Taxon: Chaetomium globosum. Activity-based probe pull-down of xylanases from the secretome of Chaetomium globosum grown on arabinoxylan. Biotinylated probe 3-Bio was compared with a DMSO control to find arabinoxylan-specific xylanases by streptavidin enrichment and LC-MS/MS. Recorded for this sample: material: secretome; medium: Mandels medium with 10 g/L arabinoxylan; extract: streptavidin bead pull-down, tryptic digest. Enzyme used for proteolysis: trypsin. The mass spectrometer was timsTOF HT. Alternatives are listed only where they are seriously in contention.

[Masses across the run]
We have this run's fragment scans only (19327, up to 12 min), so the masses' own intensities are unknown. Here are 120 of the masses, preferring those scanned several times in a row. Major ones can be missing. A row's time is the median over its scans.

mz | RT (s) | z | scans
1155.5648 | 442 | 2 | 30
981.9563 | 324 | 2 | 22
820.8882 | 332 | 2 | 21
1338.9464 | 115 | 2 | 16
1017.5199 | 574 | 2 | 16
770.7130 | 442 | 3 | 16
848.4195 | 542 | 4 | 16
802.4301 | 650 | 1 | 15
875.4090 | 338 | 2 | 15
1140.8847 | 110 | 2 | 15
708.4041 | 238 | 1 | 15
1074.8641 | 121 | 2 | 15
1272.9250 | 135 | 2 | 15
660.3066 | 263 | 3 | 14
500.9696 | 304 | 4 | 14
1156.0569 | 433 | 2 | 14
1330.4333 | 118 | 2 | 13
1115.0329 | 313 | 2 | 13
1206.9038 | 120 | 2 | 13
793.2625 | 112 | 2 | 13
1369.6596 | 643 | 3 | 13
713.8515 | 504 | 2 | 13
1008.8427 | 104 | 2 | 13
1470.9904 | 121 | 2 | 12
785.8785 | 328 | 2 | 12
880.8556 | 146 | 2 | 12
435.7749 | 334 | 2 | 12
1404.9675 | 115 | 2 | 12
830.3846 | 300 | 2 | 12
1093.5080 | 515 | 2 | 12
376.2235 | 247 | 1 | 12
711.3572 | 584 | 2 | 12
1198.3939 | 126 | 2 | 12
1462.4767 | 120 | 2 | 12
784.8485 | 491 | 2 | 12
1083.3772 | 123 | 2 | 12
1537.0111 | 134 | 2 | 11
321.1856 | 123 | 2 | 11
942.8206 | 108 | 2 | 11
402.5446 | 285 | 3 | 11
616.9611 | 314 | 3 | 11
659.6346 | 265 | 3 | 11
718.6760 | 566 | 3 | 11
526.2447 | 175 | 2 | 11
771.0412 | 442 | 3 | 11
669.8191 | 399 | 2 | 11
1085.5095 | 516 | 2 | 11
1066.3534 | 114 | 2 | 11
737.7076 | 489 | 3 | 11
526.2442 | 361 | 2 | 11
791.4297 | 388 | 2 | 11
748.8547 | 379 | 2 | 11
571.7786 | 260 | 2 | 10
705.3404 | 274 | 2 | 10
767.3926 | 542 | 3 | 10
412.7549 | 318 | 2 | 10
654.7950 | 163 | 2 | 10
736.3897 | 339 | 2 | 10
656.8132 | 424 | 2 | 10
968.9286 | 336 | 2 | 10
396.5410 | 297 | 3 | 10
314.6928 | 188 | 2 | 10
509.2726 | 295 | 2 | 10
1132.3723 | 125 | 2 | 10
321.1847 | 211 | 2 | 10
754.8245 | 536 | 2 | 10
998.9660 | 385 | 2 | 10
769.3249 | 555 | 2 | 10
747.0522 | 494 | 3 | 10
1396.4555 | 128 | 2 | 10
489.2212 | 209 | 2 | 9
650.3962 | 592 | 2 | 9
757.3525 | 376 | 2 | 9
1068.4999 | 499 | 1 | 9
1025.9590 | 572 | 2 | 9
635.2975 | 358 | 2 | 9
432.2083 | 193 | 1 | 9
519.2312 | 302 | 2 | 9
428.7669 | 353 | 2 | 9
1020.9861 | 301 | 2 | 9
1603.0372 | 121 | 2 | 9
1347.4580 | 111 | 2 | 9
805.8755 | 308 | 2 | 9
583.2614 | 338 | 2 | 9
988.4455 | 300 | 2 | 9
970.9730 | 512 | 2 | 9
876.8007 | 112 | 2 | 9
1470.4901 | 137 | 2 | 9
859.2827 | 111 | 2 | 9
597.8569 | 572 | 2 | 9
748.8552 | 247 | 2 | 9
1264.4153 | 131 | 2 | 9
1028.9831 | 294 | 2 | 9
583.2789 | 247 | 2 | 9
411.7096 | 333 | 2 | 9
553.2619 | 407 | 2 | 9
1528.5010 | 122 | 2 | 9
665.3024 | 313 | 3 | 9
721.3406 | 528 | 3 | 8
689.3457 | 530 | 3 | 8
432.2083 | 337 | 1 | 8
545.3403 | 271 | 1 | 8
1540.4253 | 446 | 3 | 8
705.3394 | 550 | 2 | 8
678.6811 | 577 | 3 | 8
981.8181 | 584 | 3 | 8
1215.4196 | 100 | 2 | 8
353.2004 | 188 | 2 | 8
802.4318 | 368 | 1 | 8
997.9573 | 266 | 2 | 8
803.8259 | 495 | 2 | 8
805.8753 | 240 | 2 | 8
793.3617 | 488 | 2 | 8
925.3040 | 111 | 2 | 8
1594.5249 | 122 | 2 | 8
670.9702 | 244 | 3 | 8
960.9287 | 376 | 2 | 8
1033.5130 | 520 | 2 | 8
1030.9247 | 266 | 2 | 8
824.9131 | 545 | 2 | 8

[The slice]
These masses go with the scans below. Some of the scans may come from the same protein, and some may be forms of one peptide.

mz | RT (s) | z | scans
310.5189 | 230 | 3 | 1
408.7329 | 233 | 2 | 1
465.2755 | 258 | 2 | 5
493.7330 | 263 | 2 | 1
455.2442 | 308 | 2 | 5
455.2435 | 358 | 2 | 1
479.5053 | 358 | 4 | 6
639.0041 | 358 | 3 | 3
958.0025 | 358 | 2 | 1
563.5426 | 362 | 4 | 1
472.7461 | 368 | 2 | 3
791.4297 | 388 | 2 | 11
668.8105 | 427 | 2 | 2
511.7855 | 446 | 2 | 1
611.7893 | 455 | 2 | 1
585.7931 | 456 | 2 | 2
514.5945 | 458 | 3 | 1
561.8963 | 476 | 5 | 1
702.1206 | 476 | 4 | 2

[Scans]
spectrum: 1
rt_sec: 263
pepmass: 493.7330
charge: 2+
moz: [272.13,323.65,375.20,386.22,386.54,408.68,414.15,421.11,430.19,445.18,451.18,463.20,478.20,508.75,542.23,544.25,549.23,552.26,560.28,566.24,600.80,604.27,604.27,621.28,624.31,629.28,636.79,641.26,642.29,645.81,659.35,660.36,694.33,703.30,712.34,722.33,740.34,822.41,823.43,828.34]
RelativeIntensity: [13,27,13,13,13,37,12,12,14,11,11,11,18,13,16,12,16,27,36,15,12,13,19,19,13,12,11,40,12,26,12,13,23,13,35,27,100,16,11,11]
Best candidate: HPAYDGVVE
How sure: tentative, 40%
Also possible: nothing close
Fragment ions: b6+ = 641.26, b7+ +V = 740.34, b5-H2O+ = 566.24, b7-H2O+ = 722.33, a7+ = 712.34, internal DGV = 272.13

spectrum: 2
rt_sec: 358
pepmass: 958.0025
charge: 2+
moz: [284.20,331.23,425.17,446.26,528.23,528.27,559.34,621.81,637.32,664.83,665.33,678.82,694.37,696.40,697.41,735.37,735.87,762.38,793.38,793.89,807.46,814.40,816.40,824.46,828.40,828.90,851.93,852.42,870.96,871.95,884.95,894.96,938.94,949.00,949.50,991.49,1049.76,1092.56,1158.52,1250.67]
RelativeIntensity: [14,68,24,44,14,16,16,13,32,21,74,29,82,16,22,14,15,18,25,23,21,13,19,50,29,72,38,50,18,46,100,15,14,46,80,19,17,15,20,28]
Best candidate: LVAEDHPTLDQHIDAIK
How sure: confident, 99%
Also possible: nothing close
Fragment ions: y3+ +AIK = 331.23, y4+ +D = 446.26, y5+ +I = 559.34, y6+ +H = 696.40, y7+ +Q = 824.46, y11+ = 1250.67, y12++ +H = 694.37, y14++ +ED = 816.40, y15++ +A = 851.93, b3+ +LVA = 284.20, b5+ +ED = 528.27, b6+ +H = 665.33, b7+ +P = 762.38, b12++ = 678.82, b13++ +I = 735.37, b15++ +DA = 828.40, b16++ +I = 884.95, p-H2O++ = 949.00, p-NH3++ = 949.50, b13++ M+1 = 735.87

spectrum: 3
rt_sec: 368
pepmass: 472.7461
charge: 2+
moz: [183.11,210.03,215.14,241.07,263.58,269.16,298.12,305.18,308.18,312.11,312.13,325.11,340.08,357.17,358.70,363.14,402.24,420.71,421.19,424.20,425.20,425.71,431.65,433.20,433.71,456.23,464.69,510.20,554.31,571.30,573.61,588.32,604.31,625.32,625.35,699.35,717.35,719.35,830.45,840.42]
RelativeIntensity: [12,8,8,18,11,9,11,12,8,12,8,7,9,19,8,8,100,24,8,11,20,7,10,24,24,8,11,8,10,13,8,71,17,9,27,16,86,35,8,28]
Best candidate: NLEWPSAK
How sure: confident, 99%
Also possible: nothing close
Fragment ions: y3+ +SAK = 305.18, y4+ +P = 402.24, y5+ +W = 588.32, y6+ +E = 717.35, y7+ +L = 830.45, b3+ +NLE = 357.17, y6-H2O+ = 699.35

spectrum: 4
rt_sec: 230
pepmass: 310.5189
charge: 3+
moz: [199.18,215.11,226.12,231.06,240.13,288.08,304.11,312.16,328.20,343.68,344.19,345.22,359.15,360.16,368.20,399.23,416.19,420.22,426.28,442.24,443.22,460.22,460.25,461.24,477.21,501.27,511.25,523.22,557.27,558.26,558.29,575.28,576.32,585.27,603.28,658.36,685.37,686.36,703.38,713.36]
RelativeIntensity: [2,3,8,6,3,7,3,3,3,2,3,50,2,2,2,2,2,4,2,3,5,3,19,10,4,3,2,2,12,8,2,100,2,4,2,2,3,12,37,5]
Best candidate: LLKDDGIR
How sure: confident, 99%
Also possible: nothing close
Fragment ions: y3+ +GIR = 345.22, y4+ +D = 460.25, y5+ +D = 575.28, y6+ +K = 703.38, y3-NH3+ = 328.20, y4-H2O+ = 442.24, y4-NH3+ = 443.22, y5-H2O+ = 557.27, y5-NH3+ = 558.26, y6-H2O+ = 685.37, y6-NH3+ = 686.36, y6-NH3++ = 343.68, a2+ = 199.18, internal DD = 231.06, internal DDG = 288.08, internal KDD = 359.15

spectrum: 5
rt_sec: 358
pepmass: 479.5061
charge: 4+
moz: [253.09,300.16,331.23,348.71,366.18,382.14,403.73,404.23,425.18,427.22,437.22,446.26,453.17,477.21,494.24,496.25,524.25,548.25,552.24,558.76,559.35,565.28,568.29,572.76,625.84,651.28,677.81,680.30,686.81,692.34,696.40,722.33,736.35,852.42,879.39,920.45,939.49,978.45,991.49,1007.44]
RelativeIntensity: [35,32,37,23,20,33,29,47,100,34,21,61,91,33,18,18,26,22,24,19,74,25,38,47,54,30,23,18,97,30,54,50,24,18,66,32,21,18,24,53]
Same neutral mass as scan 2, in a different charge state and at about the same time. The peaks in common include that scan's y3+, y4+, y5+ and y6+.
Best candidate: LVAEDHPTLDQHIDAIK
How sure: fairly confident, 90%
Also possible: nothing close
Fragment ions: y3+ +AIK = 331.23, y4+ +D = 446.26, y5+ +I = 559.35, y6+ +H = 696.40, y6++ = 348.71, y8+ +DQ = 939.49, y11++ +PTL = 625.84, y15+++ = 568.29, y7-H2O++ = 403.73, y7-NH3++ = 404.23, internal VAE = 300.16, internal HID = 366.18, internal EDH = 382.14, internal PTLD = 427.22, internal HIDA = 437.22, internal AEDH = 453.17, internal LDQH = 494.24, internal PTLDQH = 692.34

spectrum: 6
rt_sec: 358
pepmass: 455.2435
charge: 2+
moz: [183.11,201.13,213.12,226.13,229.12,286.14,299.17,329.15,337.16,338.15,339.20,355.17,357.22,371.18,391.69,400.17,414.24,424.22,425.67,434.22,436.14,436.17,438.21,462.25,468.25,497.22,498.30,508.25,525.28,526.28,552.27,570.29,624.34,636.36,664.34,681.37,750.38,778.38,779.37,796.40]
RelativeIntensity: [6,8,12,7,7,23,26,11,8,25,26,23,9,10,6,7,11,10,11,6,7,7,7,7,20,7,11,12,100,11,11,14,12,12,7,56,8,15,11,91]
Best candidate: IDGVGLQAH
How sure: confident, 99%
Also possible: nothing close
Fragment ions: y3+ +QAH = 355.17, y4+ +L = 468.25, y5+ +G = 525.28, y6+ +V = 624.34, y7+ +G = 681.37, y8+ +D = 796.40, b2+ +ID = 229.12, b3+ +G = 286.14, y3-H2O+ = 337.16, y3-NH3+ = 338.15, y5-NH3+ = 508.25, y7-NH3+ = 664.34, y8-H2O+ = 778.38, y8-NH3+ = 779.37, b5-H2O+ = 424.22, a2+ = 201.13, internal GLQ = 299.17, internal DGVG = 329.15

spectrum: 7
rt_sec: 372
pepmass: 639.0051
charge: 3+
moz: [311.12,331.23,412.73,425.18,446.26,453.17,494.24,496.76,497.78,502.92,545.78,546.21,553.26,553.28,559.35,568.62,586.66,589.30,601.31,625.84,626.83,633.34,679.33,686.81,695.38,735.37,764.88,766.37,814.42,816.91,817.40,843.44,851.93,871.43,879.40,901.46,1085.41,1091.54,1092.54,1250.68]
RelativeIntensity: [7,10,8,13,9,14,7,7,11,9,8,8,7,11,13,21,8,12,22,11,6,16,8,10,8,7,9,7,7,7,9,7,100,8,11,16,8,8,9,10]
The same neutral mass as scan 5, in a different charge state and at about the same time. The peaks in common include scan 5's y3+, y4+, y5+ and y11++.
Best candidate: LVAEDHPTLDQHIDAIK
How sure: fairly confident, 90%
Also possible: nothing close
Fragment ions: y3+ +AIK = 331.23, y4+ +D = 446.26, y5+ +I = 559.35, y7++ +QH = 412.73, y11+ = 1250.68, y11++ = 625.84, y15++ = 851.93, y16++ +V = 901.46, y16+++ = 601.31, b10+ = 1091.54, b13++ +QHI = 735.37, p-NH3+++ = 633.34, internal AEDH = 453.17, b10+ M+1 = 1092.54

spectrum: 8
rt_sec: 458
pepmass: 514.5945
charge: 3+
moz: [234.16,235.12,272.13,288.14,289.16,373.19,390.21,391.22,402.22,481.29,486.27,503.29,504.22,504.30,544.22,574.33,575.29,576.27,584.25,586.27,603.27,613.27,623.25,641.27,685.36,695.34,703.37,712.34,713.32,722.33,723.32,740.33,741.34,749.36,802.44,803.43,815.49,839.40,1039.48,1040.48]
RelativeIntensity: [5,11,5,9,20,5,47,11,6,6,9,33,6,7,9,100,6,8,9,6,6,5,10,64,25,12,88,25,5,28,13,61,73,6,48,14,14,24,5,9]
Best candidate: HPAYDGVVEALTNR
How sure: confident, 99%
Also possible: nothing close
Fragment ions: y2+ +NR = 289.16, y3+ +T = 390.21, y4+ +L = 503.29, y5+ +A = 574.33, y6+ +E = 703.37, y7+ +V = 802.44, b2+ +HP = 235.12, b5+ +AYD = 584.25, b6+ +G = 641.27, b7+ +V = 740.33, b8+ +V = 839.40, b10+ +EA = 1039.48, y2-NH3+ = 272.13, y3-NH3+ = 373.19, y4-NH3+ = 486.27, y6-H2O+ = 685.36, b3-H2O+ = 288.14, b6-H2O+ = 623.25, b7-H2O+ = 722.33, a6+ = 613.27, a7+ = 712.34, internal PAYDGV = 603.27

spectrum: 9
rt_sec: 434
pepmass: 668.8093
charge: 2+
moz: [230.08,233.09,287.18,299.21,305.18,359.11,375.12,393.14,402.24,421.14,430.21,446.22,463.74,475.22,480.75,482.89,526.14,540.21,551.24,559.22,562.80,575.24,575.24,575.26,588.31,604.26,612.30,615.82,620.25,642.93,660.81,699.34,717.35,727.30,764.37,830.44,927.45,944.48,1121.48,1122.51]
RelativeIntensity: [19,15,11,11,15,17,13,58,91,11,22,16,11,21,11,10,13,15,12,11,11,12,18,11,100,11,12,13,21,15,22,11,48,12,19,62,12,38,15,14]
Compared with scan 3, the neutral mass is about 392.13 Da heavier. Recurring here: scan 3's y3+, y4+, y5+, y6+ and y7+.
Best candidate: NDYNLEWPSAK
How sure: confident, 99%
Also possible: nothing close
Fragment ions: y3+ +SAK = 305.18, y4+ +P = 402.24, y5+ +W = 588.31, y6+ +E = 717.35, y7+ +L = 830.44, y8+ +N = 944.48, b2+ +ND = 230.08, b3+ +Y = 393.14, y3-H2O+ = 287.18, y6-H2O+ = 699.34, y8-NH3+ = 927.45, y8-H2O++ = 463.74

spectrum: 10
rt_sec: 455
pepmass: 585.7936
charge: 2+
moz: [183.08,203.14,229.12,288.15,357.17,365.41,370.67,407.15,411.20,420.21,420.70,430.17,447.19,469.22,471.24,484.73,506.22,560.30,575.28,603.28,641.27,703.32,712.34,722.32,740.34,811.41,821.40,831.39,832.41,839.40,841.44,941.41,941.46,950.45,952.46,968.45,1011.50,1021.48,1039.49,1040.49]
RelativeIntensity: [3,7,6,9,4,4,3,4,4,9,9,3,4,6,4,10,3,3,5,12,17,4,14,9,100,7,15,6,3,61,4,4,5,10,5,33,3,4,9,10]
Relative to scan 8, this peptide measures about 371.19 Da lighter. The peaks in common include that scan's b6+, b7+, b8+ and b10+. Shifted by that mass: scan 8's y5+ to 203.14 (y2+ here).
Best candidate: HPAYDGVVEAL
How sure: confident, 99%
Also possible: nothing close
Fragment ions: y2+ +AL = 203.14, b4+ = 469.22, b6+ +DG = 641.27, b7+ +V = 740.34, b7++ = 370.67, b8+ +V = 839.40, b8++ = 420.21, b9+ +E = 968.45, b9++ = 484.73, b10+ +A = 1039.49, b3-H2O+ = 288.15, b7-H2O+ = 722.32, b8-H2O+ = 821.40, b8-H2O++ = 411.20, b9-H2O+ = 950.45, b10-H2O+ = 1021.48, a7+ = 712.34, a8+ = 811.41, internal VE = 229.12, internal AYDG = 407.15, internal PAYD = 447.19, internal PAYDGV = 603.28, b8++ M+1 = 420.70

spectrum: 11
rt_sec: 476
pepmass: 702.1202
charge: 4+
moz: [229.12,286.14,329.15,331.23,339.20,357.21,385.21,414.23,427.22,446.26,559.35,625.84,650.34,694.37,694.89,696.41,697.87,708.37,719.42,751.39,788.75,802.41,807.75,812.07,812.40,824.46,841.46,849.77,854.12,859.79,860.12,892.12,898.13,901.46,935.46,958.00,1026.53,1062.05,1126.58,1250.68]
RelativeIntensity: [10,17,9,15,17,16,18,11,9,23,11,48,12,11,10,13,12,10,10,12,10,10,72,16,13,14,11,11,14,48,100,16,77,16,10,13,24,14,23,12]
Compared with scan 5, the neutral mass is about 890.46 Da heavier. Recurring here: that scan's y3+, y4+, y5+, y6+ and y11++.
Best candidate: IDGVGLQAHLVAEDHPTLDQHIDAIK
How sure: confident, 99%
Also possible: nothing close
Fragment ions: y3+ +AIK = 331.23, y4+ +D = 446.26, y5+ +I = 559.35, y6+ +H = 696.41, y7+ +Q = 824.46, y11+ = 1250.68, y11++ = 625.84, y12++ +H = 694.37, y16++ = 901.46, y17++ +L = 958.00, y18++ +H = 1026.53, y19++ +A = 1062.05, y19+++ = 708.37, y21+++ +LQ = 788.75, y22+++ +G = 807.75, y24+++ +GV = 859.79, y25+++ +D = 898.13, b2+ +ID = 229.12, b3+ +G = 286.14, b4+ +V = 385.21, a4+ = 357.21, p-NH3++++ = 697.87, internal DGVG = 329.15, internal PTLD = 427.22, y24+++ M+1 = 860.12

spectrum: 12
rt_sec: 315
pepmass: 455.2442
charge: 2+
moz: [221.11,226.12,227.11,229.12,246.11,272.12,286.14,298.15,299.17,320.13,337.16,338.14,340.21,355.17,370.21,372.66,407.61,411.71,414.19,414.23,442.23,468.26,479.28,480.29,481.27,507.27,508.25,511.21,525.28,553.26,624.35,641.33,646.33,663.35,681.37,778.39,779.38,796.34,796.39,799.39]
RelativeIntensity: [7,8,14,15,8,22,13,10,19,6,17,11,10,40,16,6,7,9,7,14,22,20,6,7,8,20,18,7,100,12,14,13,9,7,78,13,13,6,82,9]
The same precursor as scan 6. Shared peaks include scan 6's b2+, b3+, y3+, y4+, y5+, y6+, y7+ and y8+.
Best candidate: IDGVGLQAH
How sure: confident, 99%
Also possible: nothing close
Fragment ions: y2+ +AH = 227.11, y3+ +Q = 355.17, y4+ +L = 468.26, y5+ +G = 525.28, y6+ +V = 624.35, y7+ +G = 681.37, y8+ +D = 796.39, b2+ +ID = 229.12, b3+ +G = 286.14, b5+ +VG = 442.23, y3-H2O+ = 337.16, y3-NH3+ = 338.14, y4-NH3++ = 226.12, y5-NH3+ = 508.25, y8-H2O+ = 778.39, a5+ = 414.23, internal DGV = 272.12, internal GLQ = 299.17, internal GLQA = 370.21

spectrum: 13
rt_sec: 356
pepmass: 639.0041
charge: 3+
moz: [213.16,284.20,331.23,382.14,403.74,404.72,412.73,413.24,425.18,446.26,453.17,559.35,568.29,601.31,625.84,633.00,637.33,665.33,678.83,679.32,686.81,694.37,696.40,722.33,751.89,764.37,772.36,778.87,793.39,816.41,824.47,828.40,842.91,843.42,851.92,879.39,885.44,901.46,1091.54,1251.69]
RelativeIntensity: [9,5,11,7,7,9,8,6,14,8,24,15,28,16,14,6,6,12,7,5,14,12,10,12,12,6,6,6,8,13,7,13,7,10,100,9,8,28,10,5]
Same neutral mass as scan 2, at another charge and at about the same time. Shared peaks include that scan's y3+, y4+, y5+, y6+, y7+, y12++, y14++ and y15++.
Best candidate: LVAEDHPTLDQHIDAIK
How sure: confident, 99%
Also possible: nothing close
Fragment ions: y3+ +AIK = 331.23, y4+ +D = 446.26, y5+ +I = 559.35, y6+ +H = 696.40, y7+ +Q = 824.47, y7++ = 412.73, y11++ = 625.84, y12++ +H = 694.37, y13++ +D = 751.89, y14++ +E = 816.41, y15++ +A = 851.92, y15+++ = 568.29, y16++ +V = 901.46, y16+++ = 601.31, b2+ +LV = 213.16, b3+ +A = 284.20, b4+ +E = 413.24, b6+ +DH = 665.33, b10+ = 1091.54, b12++ +QH = 678.83, b15++ +IDA = 828.40, y15-H2O++ = 842.91, y15-NH3++ = 843.42, a6+ = 637.33, p-H2O+++ = 633.00, internal EDH = 382.14, internal AEDH = 453.17

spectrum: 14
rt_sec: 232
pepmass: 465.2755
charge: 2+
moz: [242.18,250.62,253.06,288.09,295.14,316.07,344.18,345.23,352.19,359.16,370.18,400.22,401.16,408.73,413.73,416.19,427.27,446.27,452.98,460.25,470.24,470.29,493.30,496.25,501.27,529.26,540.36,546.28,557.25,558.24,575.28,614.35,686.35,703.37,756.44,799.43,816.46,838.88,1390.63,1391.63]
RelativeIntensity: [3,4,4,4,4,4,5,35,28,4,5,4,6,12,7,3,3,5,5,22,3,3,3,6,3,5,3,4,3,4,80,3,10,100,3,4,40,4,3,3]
Same neutral mass as scan 4, in a different charge state and at about the same time. Shared peaks include that scan's y3+, y4+, y5+ and y6+.
Best candidate: LLKDDGIR
How sure: confident, 99%
Also possible: nothing close
Fragment ions: y3+ +GIR = 345.23, y4+ +D = 460.25, y5+ +D = 575.28, y6+ +K = 703.37, y6++ = 352.19, y7+ +L = 816.46, y7++ = 408.73, b4+ = 470.29, y5-NH3+ = 558.24, y6-NH3+ = 686.35, y7-NH3+ = 799.43, y7-NH3++ = 400.22, internal KDD = 359.16, internal DDGI = 401.16

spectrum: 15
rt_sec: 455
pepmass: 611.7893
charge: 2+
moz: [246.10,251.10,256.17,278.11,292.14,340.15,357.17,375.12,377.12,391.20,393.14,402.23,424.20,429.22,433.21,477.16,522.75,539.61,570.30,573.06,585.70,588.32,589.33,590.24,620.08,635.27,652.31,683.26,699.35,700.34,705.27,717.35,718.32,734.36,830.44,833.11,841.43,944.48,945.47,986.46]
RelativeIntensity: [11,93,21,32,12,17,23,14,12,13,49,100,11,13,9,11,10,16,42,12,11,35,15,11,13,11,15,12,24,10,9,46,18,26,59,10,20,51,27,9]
Against scan 9, this peptide measures about 114.04 Da lighter. Shared peaks include scan 9's y4+, y5+, y6+, y7+ and y8+.
Best candidate: DYNLEWPSAK
How sure: confident, 99%
Also possible: nothing close
Fragment ions: y4+ = 402.23, y5+ +W = 588.32, y6+ +E = 717.35, y7+ +L = 830.44, y8+ +N = 944.48, b3+ +DYN = 393.14, b5+ +LE = 635.27, y5-H2O+ = 570.30, y6-H2O+ = 699.35, y6-NH3+ = 700.34, b3-H2O+ = 375.12, a2+ = 251.10, internal LEW = 429.22

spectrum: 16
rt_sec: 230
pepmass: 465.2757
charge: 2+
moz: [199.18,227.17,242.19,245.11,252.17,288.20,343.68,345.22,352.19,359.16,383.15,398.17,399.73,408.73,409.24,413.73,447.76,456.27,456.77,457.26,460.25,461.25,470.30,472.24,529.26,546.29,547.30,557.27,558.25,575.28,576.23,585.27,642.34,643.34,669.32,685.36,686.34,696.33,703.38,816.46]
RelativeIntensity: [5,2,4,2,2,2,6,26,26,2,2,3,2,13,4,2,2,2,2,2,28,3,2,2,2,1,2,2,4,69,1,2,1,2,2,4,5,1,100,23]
Same precursor as scan 14 and at about the same time. Recurring here: scan 14's b4+, y3+, y4+, y5+, y6+, y6++, y7+ and y7++.
Best candidate: LLKDDGIR
How sure: confident, 99%
Also possible: nothing close
Fragment ions: y2+ +IR = 288.20, y3+ +G = 345.22, y4+ +D = 460.25, y5+ +D = 575.28, y6+ +K = 703.38, y6++ = 352.19, y7+ +L = 816.46, y7++ = 408.73, b2+ +LL = 227.17, b4+ +KD = 470.30, b6+ +DG = 642.34, y5-H2O+ = 557.27, y5-NH3+ = 558.25, y6-H2O+ = 685.36, y6-NH3+ = 686.34, y6-NH3++ = 343.68, y7-H2O++ = 399.73, a2+ = 199.18, p-H2O++ = 456.27, p-NH3++ = 456.77, internal LK = 242.19, internal LKDD = 472.24

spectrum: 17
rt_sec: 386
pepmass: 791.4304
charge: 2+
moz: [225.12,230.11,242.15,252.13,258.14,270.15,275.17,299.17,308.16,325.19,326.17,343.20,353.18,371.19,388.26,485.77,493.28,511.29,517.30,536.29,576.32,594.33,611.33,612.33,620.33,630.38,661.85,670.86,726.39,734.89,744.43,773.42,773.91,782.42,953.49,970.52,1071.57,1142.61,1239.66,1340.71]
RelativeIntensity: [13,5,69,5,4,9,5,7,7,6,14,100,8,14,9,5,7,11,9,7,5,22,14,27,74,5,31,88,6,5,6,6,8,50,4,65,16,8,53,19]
Best candidate: LQTPATPENLELQK
How sure: confident, 99%
Also possible: nothing close
Fragment ions: y2+ +QK = 275.17, y3+ +L = 388.26, y4+ +E = 517.30, y5+ +L = 630.38, y6+ +N = 744.43, y8+ +PE = 970.52, y8++ = 485.77, y9+ +T = 1071.57, y9++ = 536.29, y10+ +A = 1142.61, y11+ +P = 1239.66, y11++ = 620.33, y12+ +T = 1340.71, y12++ = 670.86, y13++ +Q = 734.89, b2+ +LQ = 242.15, b3+ +T = 343.20, b5+ +PA = 511.29, b6+ +T = 612.33, y2-NH3+ = 258.14, y8-NH3+ = 953.49, y11-H2O++ = 611.33, y12-H2O++ = 661.85, y13-NH3++ = 726.39, b2-NH3+ = 225.12, b3-H2O+ = 325.19, b3-NH3+ = 326.17, b5-H2O+ = 493.28, b6-H2O+ = 594.33, p-H2O++ = 782.42, internal QT = 230.11, internal TPA-H2O = 252.13, internal TPA = 270.15, internal ELQ-H2O = 353.18, internal ELQ = 371.19

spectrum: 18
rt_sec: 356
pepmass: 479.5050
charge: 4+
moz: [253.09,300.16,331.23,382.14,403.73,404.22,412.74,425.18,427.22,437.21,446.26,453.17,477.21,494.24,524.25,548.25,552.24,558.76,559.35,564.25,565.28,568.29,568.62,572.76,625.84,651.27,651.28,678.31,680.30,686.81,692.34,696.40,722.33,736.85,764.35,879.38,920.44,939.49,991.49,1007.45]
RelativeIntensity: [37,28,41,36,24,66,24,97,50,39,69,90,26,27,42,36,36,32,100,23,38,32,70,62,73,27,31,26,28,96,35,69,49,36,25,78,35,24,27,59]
The same neutral mass as scan 13, in a different charge state and at about the same time. The peaks in common include scan 13's y3+, y4+, y5+, y6+, y7++, y11++ and y15+++.
Best candidate: LVAEDHPTLDQHIDAIK
How sure: confident, 99%
Also possible: nothing close
Fragment ions: y3+ +AIK = 331.23, y4+ +D = 446.26, y5+ +I = 559.35, y6+ +H = 696.40, y7++ +Q = 412.74, y8+ +D = 939.49, y11++ +PTL = 625.84, y15+++ = 568.29, y7-H2O++ = 403.73, y7-NH3++ = 404.22, internal VAE = 300.16, internal EDH = 382.14, internal PTLD = 427.22, internal HIDA = 437.21, internal AEDH = 453.17, internal LDQH = 494.24, internal PTLDQH = 692.34

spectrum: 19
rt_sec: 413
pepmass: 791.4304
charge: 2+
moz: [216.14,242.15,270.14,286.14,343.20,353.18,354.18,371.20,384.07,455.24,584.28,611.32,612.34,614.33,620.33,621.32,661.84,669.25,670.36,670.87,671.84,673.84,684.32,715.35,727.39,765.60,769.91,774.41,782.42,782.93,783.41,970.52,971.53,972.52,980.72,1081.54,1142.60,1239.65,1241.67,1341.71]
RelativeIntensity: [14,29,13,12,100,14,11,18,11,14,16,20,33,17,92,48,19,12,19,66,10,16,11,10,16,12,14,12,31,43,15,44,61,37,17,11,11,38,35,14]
The same precursor as scan 17 and at about the same time. Recurring here: that scan's b2+, b3+, b6+, y8+, y10+, y11+, y11++ and y12++.
Best candidate: LQTPATPENLELQK
How sure: fairly confident, 90%
Also possible: nothing close
Fragment ions: y8+ = 970.52, y10+ +AT = 1142.60, y11+ +P = 1239.65, y11++ = 620.33, y12++ +T = 670.87, b2+ +LQ = 242.15, b3+ +T = 343.20, b6+ +PAT = 612.34, y6-NH3+ = 727.39, y11-H2O++ = 611.32, y12-H2O++ = 661.84, p-H2O++ = 782.42, p-NH3++ = 782.93, internal TPA = 270.14

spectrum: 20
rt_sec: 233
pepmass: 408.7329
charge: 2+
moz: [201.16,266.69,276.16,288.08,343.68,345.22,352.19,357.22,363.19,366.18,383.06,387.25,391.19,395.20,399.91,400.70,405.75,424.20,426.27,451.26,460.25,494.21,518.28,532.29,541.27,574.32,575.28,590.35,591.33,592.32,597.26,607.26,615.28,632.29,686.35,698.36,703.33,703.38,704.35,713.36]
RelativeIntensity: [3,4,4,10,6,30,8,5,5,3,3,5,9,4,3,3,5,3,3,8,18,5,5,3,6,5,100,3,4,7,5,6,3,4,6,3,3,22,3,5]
Against scan 4, this peptide measures about 113.08 Da lighter. Shared peaks include that scan's y3+, y4+, y5+ and y6+.
Best candidate: LKDDGIR
How sure: fairly confident, 95%
Also possible: nothing close
Fragment ions: y3+ +GIR = 345.22, y4+ +D = 460.25, y5+ +D = 575.28, y6+ +K = 703.38, y6++ = 352.19, b3+ +LKD = 357.22, y6-NH3+ = 686.35, y6-NH3++ = 343.68, internal DDG = 288.08

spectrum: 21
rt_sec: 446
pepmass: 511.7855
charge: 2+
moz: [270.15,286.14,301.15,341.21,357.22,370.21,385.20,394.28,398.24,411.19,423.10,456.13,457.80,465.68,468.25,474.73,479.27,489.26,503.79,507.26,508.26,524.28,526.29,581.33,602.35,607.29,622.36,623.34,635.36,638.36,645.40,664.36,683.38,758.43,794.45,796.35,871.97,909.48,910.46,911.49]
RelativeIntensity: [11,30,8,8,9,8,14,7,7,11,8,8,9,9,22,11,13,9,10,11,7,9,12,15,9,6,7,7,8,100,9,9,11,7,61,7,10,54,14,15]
Against scan 12, the neutral mass is about 113.08 Da heavier. The peaks in common include that scan's b3+. Shifted by that mass: scan 12's y3+ to 468.25 (y4+ here), y4+ to 581.33 (y5+ here), y5+ to 638.36 (y6+ here), y7+ to 794.45 (y8+ here), y8+ to 909.48 (y9+ here).
Best candidate: IDGVGLQAHL
How sure: confident, 99%
Also possible: nothing close
Fragment ions: y4+ = 468.25, y5+ +L = 581.33, y6+ +G = 638.36, y8+ +GV = 794.45, y9+ +D = 909.48, b3+ +IDG = 286.14, b4+ +V = 385.20, b7+ +GLQ = 683.38, internal GLQA = 370.21

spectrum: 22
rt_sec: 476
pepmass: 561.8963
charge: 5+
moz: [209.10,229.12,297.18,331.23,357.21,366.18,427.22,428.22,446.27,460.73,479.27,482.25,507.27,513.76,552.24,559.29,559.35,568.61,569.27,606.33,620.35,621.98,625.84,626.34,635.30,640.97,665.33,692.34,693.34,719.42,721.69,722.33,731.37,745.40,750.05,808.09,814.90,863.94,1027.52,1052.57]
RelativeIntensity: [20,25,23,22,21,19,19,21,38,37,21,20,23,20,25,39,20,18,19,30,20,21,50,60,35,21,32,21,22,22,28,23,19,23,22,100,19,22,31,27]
The same neutral mass as scan 11, at another charge and at about the same time. Recurring here: that scan's b2+, y3+, y4+, y5+ and y11++.
Best candidate: IDGVGLQAHLVAEDHPTLDQHIDAIK
How sure: tentative, 60%
Also possible: nothing close
Fragment ions: y3+ +AIK = 331.23, y4+ +D = 446.27, y5+ +I = 559.35, y9+ = 1052.57, y11++ +PT = 625.84, b2+ +ID = 229.12

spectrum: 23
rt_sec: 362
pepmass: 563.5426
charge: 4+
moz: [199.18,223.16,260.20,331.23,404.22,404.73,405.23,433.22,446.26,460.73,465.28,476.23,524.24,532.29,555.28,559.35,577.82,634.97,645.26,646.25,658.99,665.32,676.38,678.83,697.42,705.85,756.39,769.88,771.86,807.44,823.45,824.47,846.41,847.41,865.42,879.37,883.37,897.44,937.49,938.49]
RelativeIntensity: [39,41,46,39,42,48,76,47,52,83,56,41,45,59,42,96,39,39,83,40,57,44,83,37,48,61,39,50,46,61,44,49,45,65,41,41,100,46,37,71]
Against scan 5, this peptide measures about 336.15 Da heavier. The peaks in common include that scan's y3+, y4+ and y5+.
Best candidate: QAHLVAEDHPTLDQHIDAIK
How sure: fairly confident, 90%
Also possible: nothing close
Fragment ions: y2+ +IK = 260.20, y3+ +A = 331.23, y4+ +D = 446.26, y5+ +I = 559.35, y7+ +QH = 824.47, y7-NH3+ = 807.44, y7-NH3++ = 404.22, b4-NH3+ = 433.22, b5-NH3+ = 532.29, b8-H2O+ = 846.41, b8-NH3+ = 847.41, b13-NH3++ = 705.85, b14-NH3++ = 769.88, internal PTLDQ = 555.28

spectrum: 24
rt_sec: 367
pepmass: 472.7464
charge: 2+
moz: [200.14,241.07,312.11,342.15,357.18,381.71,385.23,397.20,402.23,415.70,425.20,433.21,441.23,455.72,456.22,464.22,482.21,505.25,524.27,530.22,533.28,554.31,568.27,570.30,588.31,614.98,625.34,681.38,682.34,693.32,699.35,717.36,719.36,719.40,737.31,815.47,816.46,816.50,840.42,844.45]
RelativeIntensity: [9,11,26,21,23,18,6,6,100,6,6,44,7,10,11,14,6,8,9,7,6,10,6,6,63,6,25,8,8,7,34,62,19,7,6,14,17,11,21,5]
Same precursor as scan 3 and at about the same time. Recurring here: that scan's b3+, y4+, y5+ and y6+.
Best candidate: NLEWPSAK
How sure: leaning, 70%
Also possible: nothing close
Fragment ions: y4+ = 402.23, y5+ +W = 588.31, y6+ +E = 717.36, b3+ +NLE = 357.18, y5-H2O+ = 570.30, y6-H2O+ = 699.35, a2+ = 200.14, p-NH3++ = 464.22

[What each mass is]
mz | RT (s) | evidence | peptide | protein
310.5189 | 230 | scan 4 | LLKDDGIR | Beta-xylanase (Q2H7X4)
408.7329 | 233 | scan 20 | LKDDGIR | Beta-xylanase (Q2H7X4)
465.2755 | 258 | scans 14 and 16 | LLKDDGIR | Beta-xylanase (Q2H7X4)
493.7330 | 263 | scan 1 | HPAYDGVVE (only a guess) | Beta-xylanase (Q2H7X4), if the peptide is right
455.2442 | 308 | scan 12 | IDGVGLQAH | Beta-xylanase (Q2H7X4)
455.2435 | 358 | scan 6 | IDGVGLQAH | Beta-xylanase (Q2H7X4)
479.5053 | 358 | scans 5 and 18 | LVAEDHPTLDQHIDAIK | Beta-xylanase (Q2H7X4)
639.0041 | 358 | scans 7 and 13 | LVAEDHPTLDQHIDAIK | Beta-xylanase (Q2H7X4)
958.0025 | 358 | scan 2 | LVAEDHPTLDQHIDAIK | Beta-xylanase (Q2H7X4)
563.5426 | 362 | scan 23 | QAHLVAEDHPTLDQHIDAIK | Beta-xylanase (Q2H7X4)
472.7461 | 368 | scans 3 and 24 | NLEWPSAK | Beta-xylanase (Q2H7X4)
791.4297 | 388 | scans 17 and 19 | LQTPATPENLELQK | Beta-xylanase (Q2H7X4)
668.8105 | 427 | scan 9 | NDYNLEWPSAK | Beta-xylanase (Q2H7X4)
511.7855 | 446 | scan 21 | IDGVGLQAHL | Beta-xylanase (Q2H7X4)
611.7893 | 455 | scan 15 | DYNLEWPSAK | Beta-xylanase (Q2H7X4)
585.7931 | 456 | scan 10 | HPAYDGVVEAL | Beta-xylanase (Q2H7X4)
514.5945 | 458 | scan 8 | HPAYDGVVEALTNR | Beta-xylanase (Q2H7X4)
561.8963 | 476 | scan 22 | IDGVGLQAHLVAEDHPTLDQHIDAIK (uncertain) | Beta-xylanase (Q2H7X4), if the peptide is right
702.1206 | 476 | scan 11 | IDGVGLQAHLVAEDHPTLDQHIDAIK | Beta-xylanase (Q2H7X4)

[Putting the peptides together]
- Scans 2, 3, 4, 5, 6, 7, 8, 9, 10, 11, 12, 13, 14, 15, 16, 17, 18, 19, 20, 21 and 23: 13 peptides of Beta-xylanase (CHGG_03680, Q2H7X4). These scans cover residues 155-165, 175-208, 226-239 and 283-296 of its 315 residues. Scans 1, 22 and 24 may belong here too.